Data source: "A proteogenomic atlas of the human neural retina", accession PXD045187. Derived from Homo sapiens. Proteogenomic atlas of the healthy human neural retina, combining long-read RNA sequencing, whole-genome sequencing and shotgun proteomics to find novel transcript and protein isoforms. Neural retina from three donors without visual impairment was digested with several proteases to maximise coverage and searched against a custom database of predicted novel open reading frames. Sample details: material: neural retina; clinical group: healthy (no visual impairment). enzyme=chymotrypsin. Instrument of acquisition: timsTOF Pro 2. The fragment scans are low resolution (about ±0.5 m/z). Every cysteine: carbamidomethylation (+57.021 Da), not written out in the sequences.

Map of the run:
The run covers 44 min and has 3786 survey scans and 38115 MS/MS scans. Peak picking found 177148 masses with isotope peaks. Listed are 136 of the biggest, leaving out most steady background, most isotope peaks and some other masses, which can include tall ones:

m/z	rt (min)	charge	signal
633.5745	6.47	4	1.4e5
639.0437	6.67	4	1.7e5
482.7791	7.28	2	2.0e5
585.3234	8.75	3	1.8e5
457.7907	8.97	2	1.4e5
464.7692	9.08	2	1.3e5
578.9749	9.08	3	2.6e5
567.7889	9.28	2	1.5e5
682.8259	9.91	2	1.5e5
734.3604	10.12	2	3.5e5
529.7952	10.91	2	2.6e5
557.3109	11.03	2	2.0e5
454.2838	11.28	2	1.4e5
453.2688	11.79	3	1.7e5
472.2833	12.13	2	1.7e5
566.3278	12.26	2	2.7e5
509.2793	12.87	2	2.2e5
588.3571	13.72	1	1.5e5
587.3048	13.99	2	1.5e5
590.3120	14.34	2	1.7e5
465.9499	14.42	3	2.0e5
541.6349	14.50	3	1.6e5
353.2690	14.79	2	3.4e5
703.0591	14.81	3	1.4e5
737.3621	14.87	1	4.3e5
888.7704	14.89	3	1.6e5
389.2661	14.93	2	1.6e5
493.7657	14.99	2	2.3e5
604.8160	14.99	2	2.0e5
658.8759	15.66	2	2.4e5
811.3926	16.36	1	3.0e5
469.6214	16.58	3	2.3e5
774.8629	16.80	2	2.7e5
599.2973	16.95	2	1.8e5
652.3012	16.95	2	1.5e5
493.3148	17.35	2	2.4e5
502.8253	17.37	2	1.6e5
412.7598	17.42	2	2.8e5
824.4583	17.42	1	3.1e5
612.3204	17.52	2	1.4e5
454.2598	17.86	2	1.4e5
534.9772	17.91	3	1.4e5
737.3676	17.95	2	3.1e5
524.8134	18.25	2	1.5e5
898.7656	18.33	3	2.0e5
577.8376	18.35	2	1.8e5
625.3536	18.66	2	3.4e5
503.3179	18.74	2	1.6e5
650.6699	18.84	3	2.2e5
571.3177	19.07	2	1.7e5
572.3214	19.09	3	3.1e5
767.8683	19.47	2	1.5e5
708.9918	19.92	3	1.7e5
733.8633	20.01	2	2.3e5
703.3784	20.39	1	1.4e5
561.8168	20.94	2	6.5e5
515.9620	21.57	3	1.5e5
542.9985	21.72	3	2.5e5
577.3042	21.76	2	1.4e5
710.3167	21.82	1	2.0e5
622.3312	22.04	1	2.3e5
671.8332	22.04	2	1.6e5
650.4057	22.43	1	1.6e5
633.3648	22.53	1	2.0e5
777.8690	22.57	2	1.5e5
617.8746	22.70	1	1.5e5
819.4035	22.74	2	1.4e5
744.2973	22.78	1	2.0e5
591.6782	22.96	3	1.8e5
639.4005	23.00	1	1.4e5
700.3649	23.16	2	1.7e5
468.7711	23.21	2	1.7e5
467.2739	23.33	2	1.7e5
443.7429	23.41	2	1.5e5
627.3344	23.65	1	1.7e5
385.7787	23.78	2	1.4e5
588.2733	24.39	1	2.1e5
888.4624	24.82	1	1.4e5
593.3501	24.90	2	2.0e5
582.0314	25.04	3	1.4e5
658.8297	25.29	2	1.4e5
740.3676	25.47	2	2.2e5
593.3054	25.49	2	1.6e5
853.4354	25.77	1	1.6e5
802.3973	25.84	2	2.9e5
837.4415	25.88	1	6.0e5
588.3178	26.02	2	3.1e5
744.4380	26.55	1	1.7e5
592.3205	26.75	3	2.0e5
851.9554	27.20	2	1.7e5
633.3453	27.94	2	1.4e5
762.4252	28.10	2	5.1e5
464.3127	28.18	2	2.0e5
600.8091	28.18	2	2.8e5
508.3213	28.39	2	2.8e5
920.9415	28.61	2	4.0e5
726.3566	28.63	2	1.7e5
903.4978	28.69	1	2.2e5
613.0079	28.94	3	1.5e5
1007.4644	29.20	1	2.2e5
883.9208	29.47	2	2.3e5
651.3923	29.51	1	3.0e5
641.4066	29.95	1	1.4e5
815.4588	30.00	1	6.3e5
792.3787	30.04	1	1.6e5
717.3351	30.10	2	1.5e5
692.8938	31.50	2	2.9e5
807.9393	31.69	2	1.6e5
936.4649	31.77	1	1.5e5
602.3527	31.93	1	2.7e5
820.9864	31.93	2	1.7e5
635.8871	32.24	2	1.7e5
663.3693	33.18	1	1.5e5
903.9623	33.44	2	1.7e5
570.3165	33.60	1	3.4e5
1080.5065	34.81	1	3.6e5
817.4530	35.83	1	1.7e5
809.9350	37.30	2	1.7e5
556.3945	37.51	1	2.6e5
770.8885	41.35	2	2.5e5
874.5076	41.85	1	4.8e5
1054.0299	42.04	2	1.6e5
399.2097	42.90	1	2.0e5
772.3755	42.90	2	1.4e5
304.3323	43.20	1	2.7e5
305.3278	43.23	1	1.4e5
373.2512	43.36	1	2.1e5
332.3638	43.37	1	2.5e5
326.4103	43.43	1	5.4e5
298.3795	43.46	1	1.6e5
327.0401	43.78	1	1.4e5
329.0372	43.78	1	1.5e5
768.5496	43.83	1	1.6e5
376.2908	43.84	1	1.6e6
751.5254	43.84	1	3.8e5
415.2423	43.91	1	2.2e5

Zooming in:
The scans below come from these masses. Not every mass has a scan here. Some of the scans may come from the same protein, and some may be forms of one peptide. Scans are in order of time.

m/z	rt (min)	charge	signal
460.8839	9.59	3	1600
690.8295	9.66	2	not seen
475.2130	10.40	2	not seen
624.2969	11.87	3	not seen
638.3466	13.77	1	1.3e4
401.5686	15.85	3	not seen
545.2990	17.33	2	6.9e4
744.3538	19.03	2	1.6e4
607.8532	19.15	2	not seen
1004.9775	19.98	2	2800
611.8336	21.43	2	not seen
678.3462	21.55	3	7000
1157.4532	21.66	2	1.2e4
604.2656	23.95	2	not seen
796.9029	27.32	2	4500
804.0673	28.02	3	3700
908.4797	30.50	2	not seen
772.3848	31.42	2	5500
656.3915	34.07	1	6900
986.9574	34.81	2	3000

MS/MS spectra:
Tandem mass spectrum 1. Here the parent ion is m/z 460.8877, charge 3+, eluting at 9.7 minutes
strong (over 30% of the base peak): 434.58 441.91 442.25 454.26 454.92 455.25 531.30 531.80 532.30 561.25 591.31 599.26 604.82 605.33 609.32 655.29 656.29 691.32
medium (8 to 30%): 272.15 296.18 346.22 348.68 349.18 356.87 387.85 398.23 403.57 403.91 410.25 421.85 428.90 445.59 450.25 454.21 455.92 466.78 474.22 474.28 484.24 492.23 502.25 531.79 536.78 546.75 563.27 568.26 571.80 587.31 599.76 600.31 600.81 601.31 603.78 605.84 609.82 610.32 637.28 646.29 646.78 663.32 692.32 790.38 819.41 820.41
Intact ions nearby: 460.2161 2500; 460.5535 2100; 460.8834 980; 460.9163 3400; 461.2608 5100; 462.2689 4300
Match: GDFNKEVHKSGY, probability 99%
Source protein: Moesin (MSN, P26038)
Explained peaks: 410.25 is y7^2, 441.91 is y11^3, 454.26 is y4, 454.92 is precursor-H2O^3, 474.28 is y8^2, 531.30 is y9^2, 571.80 is b10^2, 591.31 is y5, 604.82 is y10^2, 691.32 is b6, 692.32 is b6+i, 790.38 is b7, 819.41 is y7

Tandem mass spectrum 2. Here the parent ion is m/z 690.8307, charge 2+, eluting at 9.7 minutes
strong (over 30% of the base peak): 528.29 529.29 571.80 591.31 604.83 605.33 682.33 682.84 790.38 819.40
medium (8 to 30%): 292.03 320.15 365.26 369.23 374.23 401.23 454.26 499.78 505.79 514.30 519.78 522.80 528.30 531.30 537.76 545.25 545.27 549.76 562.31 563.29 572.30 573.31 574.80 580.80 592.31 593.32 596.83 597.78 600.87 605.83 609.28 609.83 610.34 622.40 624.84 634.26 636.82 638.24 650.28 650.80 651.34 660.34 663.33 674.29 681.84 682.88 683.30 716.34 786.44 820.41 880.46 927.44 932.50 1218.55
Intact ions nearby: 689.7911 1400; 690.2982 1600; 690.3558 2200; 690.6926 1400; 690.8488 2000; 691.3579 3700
Same neutral mass as scan 1, at another charge and at about the same time. The peaks in common include scan 1's b7, b10^2, y4, y5, y7, y9^2 and y10^2.
Match: GDFNKEVHKSGY, probability 99%
Source protein: Moesin (MSN, P26038)
Explained peaks: 292.03 is a3, 320.15 is b3, 454.26 is y4, 528.29 is b9^2, 531.30 is y9^2, 545.25 is b5-NH3, 562.31 is b5, 571.80 is b10^2, 573.31 is y5-H2O, 591.31 is y5, 592.31 is y5+i, 604.83 is y10^2, 674.29 is b6-NH3, 681.84 is precursor-H2O^2, 790.38 is b7, 819.40 is y7, 820.41 is y7+i, 927.44 is b8

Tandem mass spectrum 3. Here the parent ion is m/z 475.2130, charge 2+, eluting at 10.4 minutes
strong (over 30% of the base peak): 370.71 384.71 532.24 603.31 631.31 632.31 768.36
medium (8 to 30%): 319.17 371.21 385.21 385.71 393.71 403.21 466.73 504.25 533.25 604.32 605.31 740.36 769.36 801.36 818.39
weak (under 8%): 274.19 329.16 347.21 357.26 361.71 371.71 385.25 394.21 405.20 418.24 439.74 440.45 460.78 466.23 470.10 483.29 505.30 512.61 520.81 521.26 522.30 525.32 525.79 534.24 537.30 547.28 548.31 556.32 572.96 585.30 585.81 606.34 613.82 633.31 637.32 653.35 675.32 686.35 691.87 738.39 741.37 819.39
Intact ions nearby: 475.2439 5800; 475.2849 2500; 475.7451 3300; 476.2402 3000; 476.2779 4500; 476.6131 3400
Match: MDREVHY, probability 90%
Source protein: Arrestin-C (ARR3, P36575)
Explained peaks: 319.17 is y2, 384.71 is b6^2, 385.21 is b3-H2O, 403.21 is b3, 418.24 is y3, 504.25 is a4, 532.24 is b4, 533.25 is b4+i, 547.28 is y4, 631.31 is b5, 632.31 is b5+i, 686.35 is y5-NH3, 740.36 is a6, 768.36 is b6, 769.36 is b6+i, 801.36 is y6-NH3, 818.39 is y6, 819.39 is y6+i

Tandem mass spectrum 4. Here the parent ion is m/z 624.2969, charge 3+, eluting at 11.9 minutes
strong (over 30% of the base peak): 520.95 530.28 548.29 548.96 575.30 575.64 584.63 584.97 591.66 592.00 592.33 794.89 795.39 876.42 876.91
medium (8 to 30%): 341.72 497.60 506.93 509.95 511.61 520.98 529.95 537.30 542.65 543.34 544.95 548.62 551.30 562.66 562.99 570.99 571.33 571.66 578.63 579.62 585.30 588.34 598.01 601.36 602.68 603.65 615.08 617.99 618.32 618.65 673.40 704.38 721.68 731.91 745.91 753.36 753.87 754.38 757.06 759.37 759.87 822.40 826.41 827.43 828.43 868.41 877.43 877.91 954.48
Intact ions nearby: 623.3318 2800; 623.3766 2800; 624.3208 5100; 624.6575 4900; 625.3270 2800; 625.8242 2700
Match: no confident match

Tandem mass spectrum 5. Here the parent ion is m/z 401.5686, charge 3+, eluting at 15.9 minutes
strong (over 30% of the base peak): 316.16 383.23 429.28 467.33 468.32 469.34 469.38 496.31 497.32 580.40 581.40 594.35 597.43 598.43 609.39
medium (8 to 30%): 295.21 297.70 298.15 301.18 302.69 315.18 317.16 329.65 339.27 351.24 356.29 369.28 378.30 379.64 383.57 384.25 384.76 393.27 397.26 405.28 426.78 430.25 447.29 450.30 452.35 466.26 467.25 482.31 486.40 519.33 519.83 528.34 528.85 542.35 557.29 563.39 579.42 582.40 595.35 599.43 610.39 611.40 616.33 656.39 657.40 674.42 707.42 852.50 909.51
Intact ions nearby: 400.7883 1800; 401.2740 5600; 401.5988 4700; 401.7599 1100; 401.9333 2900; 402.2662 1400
Match: RPELIKDGKF, probability 99%
Source protein: D-aminoacyl-tRNA deacylase 1 (DTD1, Q8TEA8)
Explained peaks: 297.70 is y5^2, 351.24 is y3, 369.28 is b6^2, 383.23 is b3, 426.78 is b7^2, 466.26 is y4, 467.25 is y4+i, 496.31 is b4, 497.32 is b4+i, 519.33 is b9^2, 594.35 is y5, 595.35 is y5+i, 609.39 is b5, 610.39 is b5+i, 707.42 is y6, 852.50 is b7, 909.51 is b8

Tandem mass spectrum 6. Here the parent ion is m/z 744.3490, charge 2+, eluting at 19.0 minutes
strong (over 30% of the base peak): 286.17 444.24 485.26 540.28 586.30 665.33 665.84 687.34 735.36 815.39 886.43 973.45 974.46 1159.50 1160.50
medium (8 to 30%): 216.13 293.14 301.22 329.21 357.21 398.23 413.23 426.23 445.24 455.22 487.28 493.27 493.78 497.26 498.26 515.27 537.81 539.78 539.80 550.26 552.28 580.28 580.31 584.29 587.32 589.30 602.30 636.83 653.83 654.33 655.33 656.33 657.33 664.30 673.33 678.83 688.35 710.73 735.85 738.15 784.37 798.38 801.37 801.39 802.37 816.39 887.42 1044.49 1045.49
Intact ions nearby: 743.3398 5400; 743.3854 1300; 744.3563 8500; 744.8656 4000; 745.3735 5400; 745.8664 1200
Match: SAGLDASAQTTSHEL, probability 99%
Source protein: a variant or close relative of Poly(rC)-binding protein 2 (PCBP2, Q15366)
Explained peaks: 216.13 is b3, 301.22 is a4, 329.21 is b4, 398.23 is y3, 426.23 is b5-H2O, 444.24 is b5, 445.24 is b5+i, 485.26 is y4, 487.28 is a6 or y9^2, 497.26 is b6-H2O, 515.27 is b6, 580.28 is y11^2, 584.29 is b7-H2O, 586.30 is y5, 602.30 is b7, 636.83 is y12^2, 655.33 is b8-H2O, 665.33 is y13^2, 673.33 is b8, 687.34 is y6, 688.35 is y6+i, 735.36 is precursor-H2O^2, 784.37 is b9-NH3, 798.38 is y7-NH3, 801.37 is b9, 815.39 is y7, 816.39 is y7+i, 886.43 is y8, 887.42 is y8+i, 973.45 is y9, 974.46 is y9+i, 1044.49 is y10, 1045.49 is y10+i, 1159.50 is y11

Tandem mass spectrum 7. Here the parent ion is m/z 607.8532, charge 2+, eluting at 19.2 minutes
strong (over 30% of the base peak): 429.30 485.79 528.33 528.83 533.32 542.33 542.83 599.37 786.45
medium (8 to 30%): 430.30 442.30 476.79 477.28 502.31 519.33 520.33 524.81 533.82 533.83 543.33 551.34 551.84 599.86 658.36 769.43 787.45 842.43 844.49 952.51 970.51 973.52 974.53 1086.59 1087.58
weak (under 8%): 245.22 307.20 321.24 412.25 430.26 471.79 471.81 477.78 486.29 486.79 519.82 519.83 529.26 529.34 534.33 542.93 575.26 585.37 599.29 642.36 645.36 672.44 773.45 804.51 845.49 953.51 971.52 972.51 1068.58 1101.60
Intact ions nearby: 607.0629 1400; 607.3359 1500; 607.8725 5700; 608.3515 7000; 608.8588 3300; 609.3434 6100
Match: KLEAKTDPSIL, probability 99%
Source protein: ATP synthase peripheral stalk subunit OSCP, mitochondrial (ATP5PO, P48047)
Explained peaks: 245.22 is y2, 412.25 is y4-NH3, 429.30 is y4, 430.26 is y4+i, 442.30 is b4, 485.79 is b9^2, 542.33 is b10^2 or a5, 645.36 is y6, 769.43 is b7-NH3, 773.45 is y7, 786.45 is b7, 787.45 is b7+i, 844.49 is y8, 845.49 is y8+i, 952.51 is b9-H2O, 970.51 is b9, 971.52 is b9+i, 973.52 is y9, 974.53 is y9+i, 1068.58 is y10-H2O, 1086.59 is y10, 1087.58 is y10+i

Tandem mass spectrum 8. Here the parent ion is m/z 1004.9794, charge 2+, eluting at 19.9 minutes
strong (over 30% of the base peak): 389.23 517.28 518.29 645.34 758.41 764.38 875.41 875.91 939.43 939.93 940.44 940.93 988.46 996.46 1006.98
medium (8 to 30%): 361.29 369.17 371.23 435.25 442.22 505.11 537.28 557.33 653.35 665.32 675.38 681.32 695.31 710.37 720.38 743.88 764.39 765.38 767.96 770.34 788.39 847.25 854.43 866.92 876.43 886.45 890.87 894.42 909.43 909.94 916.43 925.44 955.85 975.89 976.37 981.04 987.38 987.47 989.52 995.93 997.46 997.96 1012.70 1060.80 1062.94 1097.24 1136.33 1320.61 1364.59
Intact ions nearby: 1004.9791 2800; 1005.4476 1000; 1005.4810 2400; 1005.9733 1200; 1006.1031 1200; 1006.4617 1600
Match: SSQPHQVEQTELQQEQL, probability 99%
Source protein: Caprin-1 (CAPRIN1, Q14444)
Explained peaks: 371.23 is y3-H2O, 389.23 is y3, 517.28 is y4, 537.28 is b5, 645.34 is y5, 665.32 is b6, 758.41 is y6, 764.38 is b7, 875.41 is b8-H2O or b15^2, 939.43 is b16^2, 988.46 is y8, 989.52 is y8+i, 996.46 is precursor-H2O^2, 1364.59 is b12

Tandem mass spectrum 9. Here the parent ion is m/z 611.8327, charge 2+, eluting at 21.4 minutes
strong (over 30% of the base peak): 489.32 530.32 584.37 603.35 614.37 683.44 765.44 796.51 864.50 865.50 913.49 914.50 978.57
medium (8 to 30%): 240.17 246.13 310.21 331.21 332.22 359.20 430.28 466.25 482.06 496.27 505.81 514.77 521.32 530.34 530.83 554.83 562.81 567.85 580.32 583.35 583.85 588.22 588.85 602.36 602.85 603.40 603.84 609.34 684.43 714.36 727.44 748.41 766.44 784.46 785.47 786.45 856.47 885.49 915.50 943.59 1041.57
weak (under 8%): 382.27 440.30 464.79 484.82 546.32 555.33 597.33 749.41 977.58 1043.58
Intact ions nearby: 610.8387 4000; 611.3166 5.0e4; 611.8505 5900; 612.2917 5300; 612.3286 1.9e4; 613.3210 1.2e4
Match: GGMIVRIGEKY, probability 99%
Source protein: ATP synthase peripheral stalk subunit OSCP, mitochondrial (ATP5PO, P48047)
Explained peaks: 246.13 is b3, 310.21 is y2, 331.21 is a4, 359.20 is b4, 430.28 is a5, 440.30 is b5-H2O, 489.32 is y8^2, 496.27 is y4, 554.83 is y9^2, 583.35 is y10^2, 597.33 is b6-NH3, 602.85 is precursor-H2O^2, 609.34 is y5, 614.37 is b6, 727.44 is b7, 748.41 is y6-NH3, 765.44 is y6, 784.46 is b8, 864.50 is y7, 865.50 is y7+i, 885.49 is a9, 913.49 is b9, 914.50 is b9+i, 977.58 is y8, 1041.57 is b10

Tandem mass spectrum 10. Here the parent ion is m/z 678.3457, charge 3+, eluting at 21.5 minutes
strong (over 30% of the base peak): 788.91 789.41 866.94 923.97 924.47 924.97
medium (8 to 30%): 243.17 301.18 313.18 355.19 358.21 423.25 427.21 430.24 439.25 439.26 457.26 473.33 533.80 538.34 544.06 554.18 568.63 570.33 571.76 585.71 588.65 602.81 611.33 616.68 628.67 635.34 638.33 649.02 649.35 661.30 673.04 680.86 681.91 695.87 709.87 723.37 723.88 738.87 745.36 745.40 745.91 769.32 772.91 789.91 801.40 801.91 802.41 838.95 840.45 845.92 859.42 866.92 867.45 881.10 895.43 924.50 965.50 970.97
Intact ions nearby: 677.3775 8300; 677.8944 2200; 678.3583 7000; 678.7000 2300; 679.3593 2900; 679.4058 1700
Match: SVNGVSVEGEHHEKAVELL, probability 99%
Source protein: Protein lin-7 homolog A (LIN7A, O14910) (or a close relative)
Explained peaks: 301.18 is b3, 358.21 is b4, 439.26 is b5-H2O, 457.26 is b5, 473.33 is y4, 538.34 is y9^2, 602.81 is y10^2, 616.68 is b12^2 or y17^3, 695.87 is y12^2, 745.36 is y13^2 or b14^2, 788.91 is y14^2, 801.40 is y7, 866.94 is y16^2, 924.47 is y17^2

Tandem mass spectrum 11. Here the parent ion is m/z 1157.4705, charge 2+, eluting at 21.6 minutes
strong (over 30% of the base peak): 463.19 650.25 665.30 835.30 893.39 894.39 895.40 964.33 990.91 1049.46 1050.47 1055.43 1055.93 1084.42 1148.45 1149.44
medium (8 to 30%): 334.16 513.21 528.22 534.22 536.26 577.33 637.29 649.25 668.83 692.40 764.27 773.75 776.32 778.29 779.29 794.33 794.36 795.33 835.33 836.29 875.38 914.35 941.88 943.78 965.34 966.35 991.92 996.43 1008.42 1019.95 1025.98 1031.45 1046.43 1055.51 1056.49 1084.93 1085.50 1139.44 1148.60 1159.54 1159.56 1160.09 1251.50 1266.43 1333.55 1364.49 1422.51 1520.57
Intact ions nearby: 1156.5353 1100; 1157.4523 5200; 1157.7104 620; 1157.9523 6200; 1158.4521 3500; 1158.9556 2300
Match: no reliable match

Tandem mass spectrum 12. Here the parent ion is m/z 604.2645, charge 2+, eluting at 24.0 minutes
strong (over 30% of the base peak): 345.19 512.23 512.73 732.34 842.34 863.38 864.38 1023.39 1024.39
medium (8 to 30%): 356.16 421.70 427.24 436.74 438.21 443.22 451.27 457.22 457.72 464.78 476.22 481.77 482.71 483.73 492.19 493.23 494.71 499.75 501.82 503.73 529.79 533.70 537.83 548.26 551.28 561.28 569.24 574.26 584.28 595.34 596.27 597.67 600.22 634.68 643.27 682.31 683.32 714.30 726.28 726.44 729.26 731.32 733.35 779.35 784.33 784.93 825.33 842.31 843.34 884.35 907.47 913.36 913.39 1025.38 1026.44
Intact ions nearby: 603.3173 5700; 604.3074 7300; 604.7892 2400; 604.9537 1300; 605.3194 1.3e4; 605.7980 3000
Match: ALCMGNHELY, probability 99%
Source protein: Moesin (MSN, P26038) (or a close relative)
Explained peaks: 345.19 is b3, 476.22 is b4, 512.23 is y8^2, 561.28 is y4, 595.34 is precursor-H2O^2, 714.30 is y6-H2O, 732.34 is y6, 733.35 is y6+i, 784.33 is b7, 863.38 is y7, 913.36 is b8, 1023.39 is y8, 1024.39 is y8+i

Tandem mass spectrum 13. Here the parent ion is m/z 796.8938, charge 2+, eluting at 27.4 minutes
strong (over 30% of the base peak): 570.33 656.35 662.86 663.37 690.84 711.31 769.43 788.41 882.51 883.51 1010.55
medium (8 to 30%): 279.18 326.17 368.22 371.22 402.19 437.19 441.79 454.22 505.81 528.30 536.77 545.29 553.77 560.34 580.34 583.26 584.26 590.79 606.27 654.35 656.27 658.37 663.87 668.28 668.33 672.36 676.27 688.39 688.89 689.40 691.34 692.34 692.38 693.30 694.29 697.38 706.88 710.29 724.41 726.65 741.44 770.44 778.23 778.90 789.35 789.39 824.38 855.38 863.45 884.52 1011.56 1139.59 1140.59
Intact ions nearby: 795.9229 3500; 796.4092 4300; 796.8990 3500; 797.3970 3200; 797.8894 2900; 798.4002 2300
Match: REELQLLQEQGSY, probability 99%
Source protein: 26S proteasome regulatory subunit 8 (PSMC5, P62195)
Explained peaks: 326.17 is y3, 437.19 is y4-NH3, 454.22 is y4, 528.30 is b4, 570.33 is b9^2, 583.26 is y5, 584.26 is y5+i, 656.35 is b5, 662.86 is b11^2, 711.31 is y6, 741.44 is a6, 769.43 is b6, 770.44 is b6+i, 824.38 is y7, 882.51 is b7, 883.51 is b7+i, 1010.55 is b8, 1011.56 is b8+i, 1139.59 is b9

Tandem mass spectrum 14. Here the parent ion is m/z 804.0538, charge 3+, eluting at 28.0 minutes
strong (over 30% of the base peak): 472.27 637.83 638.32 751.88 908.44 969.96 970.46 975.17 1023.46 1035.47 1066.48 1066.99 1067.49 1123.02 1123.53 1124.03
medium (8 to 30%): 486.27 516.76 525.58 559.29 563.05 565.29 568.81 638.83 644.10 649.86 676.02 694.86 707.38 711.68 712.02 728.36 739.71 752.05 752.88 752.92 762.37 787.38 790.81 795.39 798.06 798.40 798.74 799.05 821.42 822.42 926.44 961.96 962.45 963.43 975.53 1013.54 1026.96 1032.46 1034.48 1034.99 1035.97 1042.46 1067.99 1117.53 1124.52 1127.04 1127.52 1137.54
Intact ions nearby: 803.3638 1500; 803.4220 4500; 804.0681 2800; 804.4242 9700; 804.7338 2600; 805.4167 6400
Match: SAAIESCNKALELDSNNEKGLF, probability 99%
Source protein: Peptidyl-prolyl cis-trans isomerase FKBP4 (FKBP4, Q02790)
Explained peaks: 472.27 is b5, 516.76 is b10^2, 559.29 is b6, 637.83 is b12^2, 707.38 is y6, 751.88 is b14^2, 795.39 is b15^2, 798.40 is precursor-H2O^3, 821.42 is y7, 908.44 is y8, 926.44 is y16^2, 969.96 is y17^2, 1023.46 is y9, 1032.46 is b10, 1034.48 is y18^2, 1066.99 is b20^2, 1123.53 is b21^2

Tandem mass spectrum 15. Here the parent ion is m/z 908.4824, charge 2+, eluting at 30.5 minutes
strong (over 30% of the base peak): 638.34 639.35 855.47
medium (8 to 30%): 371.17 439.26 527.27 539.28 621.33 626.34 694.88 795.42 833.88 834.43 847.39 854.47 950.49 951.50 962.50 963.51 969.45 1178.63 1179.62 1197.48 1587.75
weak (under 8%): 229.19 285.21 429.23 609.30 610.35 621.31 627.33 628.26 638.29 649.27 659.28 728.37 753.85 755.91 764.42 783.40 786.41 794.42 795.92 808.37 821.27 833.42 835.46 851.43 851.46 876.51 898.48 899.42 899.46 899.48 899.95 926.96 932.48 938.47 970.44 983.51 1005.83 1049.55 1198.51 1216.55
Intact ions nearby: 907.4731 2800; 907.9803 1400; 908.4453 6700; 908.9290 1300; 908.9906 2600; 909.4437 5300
Match: AQPNQVPVQPEATQVPL, probability 90%
Source protein: Caprin-1 (CAPRIN1, Q14444)
Explained peaks: 229.19 is y2, 439.26 is y4-NH3, 539.28 is b5, 621.33 is b6-NH3, 628.26 is y6, 638.34 is b6, 639.35 is b6+i, 834.43 is b8, 835.46 is b8+i, 854.47 is y8, 899.48 is precursor-H2O^2, 962.50 is b9, 963.51 is b9+i, 1178.63 is y11, 1179.62 is y11+i, 1587.75 is b15

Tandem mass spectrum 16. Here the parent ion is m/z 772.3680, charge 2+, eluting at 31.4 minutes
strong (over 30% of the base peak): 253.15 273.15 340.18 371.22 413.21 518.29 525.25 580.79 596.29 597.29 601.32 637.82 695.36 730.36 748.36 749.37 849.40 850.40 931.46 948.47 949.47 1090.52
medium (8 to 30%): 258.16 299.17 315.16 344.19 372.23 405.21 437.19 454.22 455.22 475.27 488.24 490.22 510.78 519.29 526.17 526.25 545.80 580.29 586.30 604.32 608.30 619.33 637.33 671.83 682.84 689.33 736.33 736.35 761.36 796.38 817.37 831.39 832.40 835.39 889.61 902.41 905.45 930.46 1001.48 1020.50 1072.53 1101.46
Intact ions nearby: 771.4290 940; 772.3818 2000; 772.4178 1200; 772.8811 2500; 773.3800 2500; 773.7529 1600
Match: IQEFTETVAANSSF, probability 99%
Source protein: Arrestin-C (ARR3, P36575)
Explained peaks: 253.15 is y2, 340.18 is y3, 371.22 is b3, 437.19 is y4-NH3, 454.22 is y4, 490.22 is a4, 518.29 is b4, 519.29 is b4+i, 525.25 is y5, 526.17 is y5+i, 596.29 is y6, 601.32 is b5-H2O, 619.33 is b5, 695.36 is y7, 730.36 is b6-H2O, 748.36 is b6, 796.38 is y8, 831.39 is b7-H2O, 832.40 is b7-NH3, 849.40 is b7, 850.40 is b7+i, 930.46 is b8-H2O, 931.46 is b8-NH3, 948.47 is b8, 949.47 is b8+i, 1001.48 is b9-H2O, 1072.53 is b10-H2O, 1090.52 is b10

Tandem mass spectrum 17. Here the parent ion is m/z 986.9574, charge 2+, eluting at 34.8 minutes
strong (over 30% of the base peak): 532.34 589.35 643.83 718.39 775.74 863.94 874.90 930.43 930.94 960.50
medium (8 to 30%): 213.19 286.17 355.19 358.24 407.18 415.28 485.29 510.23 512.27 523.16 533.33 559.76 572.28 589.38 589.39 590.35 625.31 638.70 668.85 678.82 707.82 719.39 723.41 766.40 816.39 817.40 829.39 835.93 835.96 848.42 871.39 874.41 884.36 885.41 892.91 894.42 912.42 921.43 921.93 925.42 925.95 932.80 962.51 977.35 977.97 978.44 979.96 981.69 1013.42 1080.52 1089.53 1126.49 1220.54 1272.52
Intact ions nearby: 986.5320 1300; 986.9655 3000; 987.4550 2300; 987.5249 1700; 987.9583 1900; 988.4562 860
Match: [Acetyl]-ALDGPEQMELEEGKAGSGL, probability 99%
Source protein: 26S proteasome regulatory subunit 8 (PSMC5, P62195)
Explained peaks: 532.34 is y6, 533.33 is y6+i, 572.28 is y7-NH3, 589.35 is y7, 625.31 is b6, 718.39 is y8, 719.39 is y8+i, 816.39 is y16^2, 829.39 is y9-H2O, 884.36 is b8, 921.43 is b18^2 or y18-H2O^2, 930.43 is y18^2, 960.50 is y10, 977.97 is precursor-H2O^2, 1013.42 is b9, 1089.53 is y11, 1126.49 is b10, 1220.54 is y12

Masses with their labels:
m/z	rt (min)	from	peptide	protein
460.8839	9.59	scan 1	GDFNKEVHKSGY	MSN
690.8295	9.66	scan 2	GDFNKEVHKSGY	MSN
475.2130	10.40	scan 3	MDREVHY	ARR3
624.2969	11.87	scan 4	not assigned	-
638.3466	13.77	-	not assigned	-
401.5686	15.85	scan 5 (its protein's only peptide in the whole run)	RPELIKDGKF	DTD1 (rests on one peptide)
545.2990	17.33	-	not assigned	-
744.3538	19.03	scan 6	SAGLDASAQTTSHEL	a variant or close relative of PCBP2
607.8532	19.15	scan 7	KLEAKTDPSIL	ATP5PO
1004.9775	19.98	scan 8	SSQPHQVEQTELQQEQL	CAPRIN1
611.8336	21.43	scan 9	GGMIVRIGEKY	ATP5PO
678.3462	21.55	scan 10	SVNGVSVEGEHHEKAVELL	LIN7A (or a close relative)
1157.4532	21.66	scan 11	not assigned	-
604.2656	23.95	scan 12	ALCMGNHELY	MSN (or a close relative)
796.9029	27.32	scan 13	REELQLLQEQGSY	PSMC5
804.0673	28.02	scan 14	SAAIESCNKALELDSNNEKGLF	FKBP4
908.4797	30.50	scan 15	AQPNQVPVQPEATQVPL	CAPRIN1
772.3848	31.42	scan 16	IQEFTETVAANSSF	ARR3
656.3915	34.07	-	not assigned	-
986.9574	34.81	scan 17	[Acetyl]-ALDGPEQMELEEGKAGSGL	PSMC5

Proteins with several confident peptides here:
- Scans 1, 2 and 12: 2 peptides of Moesin (MSN, P26038). These scans cover residues 135-146 and 282-291 of its 577 residues. 1 of the peptides could also come from a close relative.
- Scans 3 and 16: 2 peptides of Arrestin-C (ARR3, P36575). These scans cover residues 200-206 and 252-265 of its 388 residues.
- Scans 7 and 9: 2 peptides of ATP synthase peripheral stalk subunit OSCP, mitochondrial (ATP5PO, P48047). These scans cover residues 172-193 of its 213 residues.
- Scans 8 and 15: 2 peptides of Caprin-1 (CAPRIN1, Q14444). These scans cover residues 418-434 and 550-566 of its 709 residues.
- Scans 13 and 17: 2 peptides of 26S proteasome regulatory subunit 8 (PSMC5, P62195). These scans cover residues 2-20 and 60-72 of its 406 residues.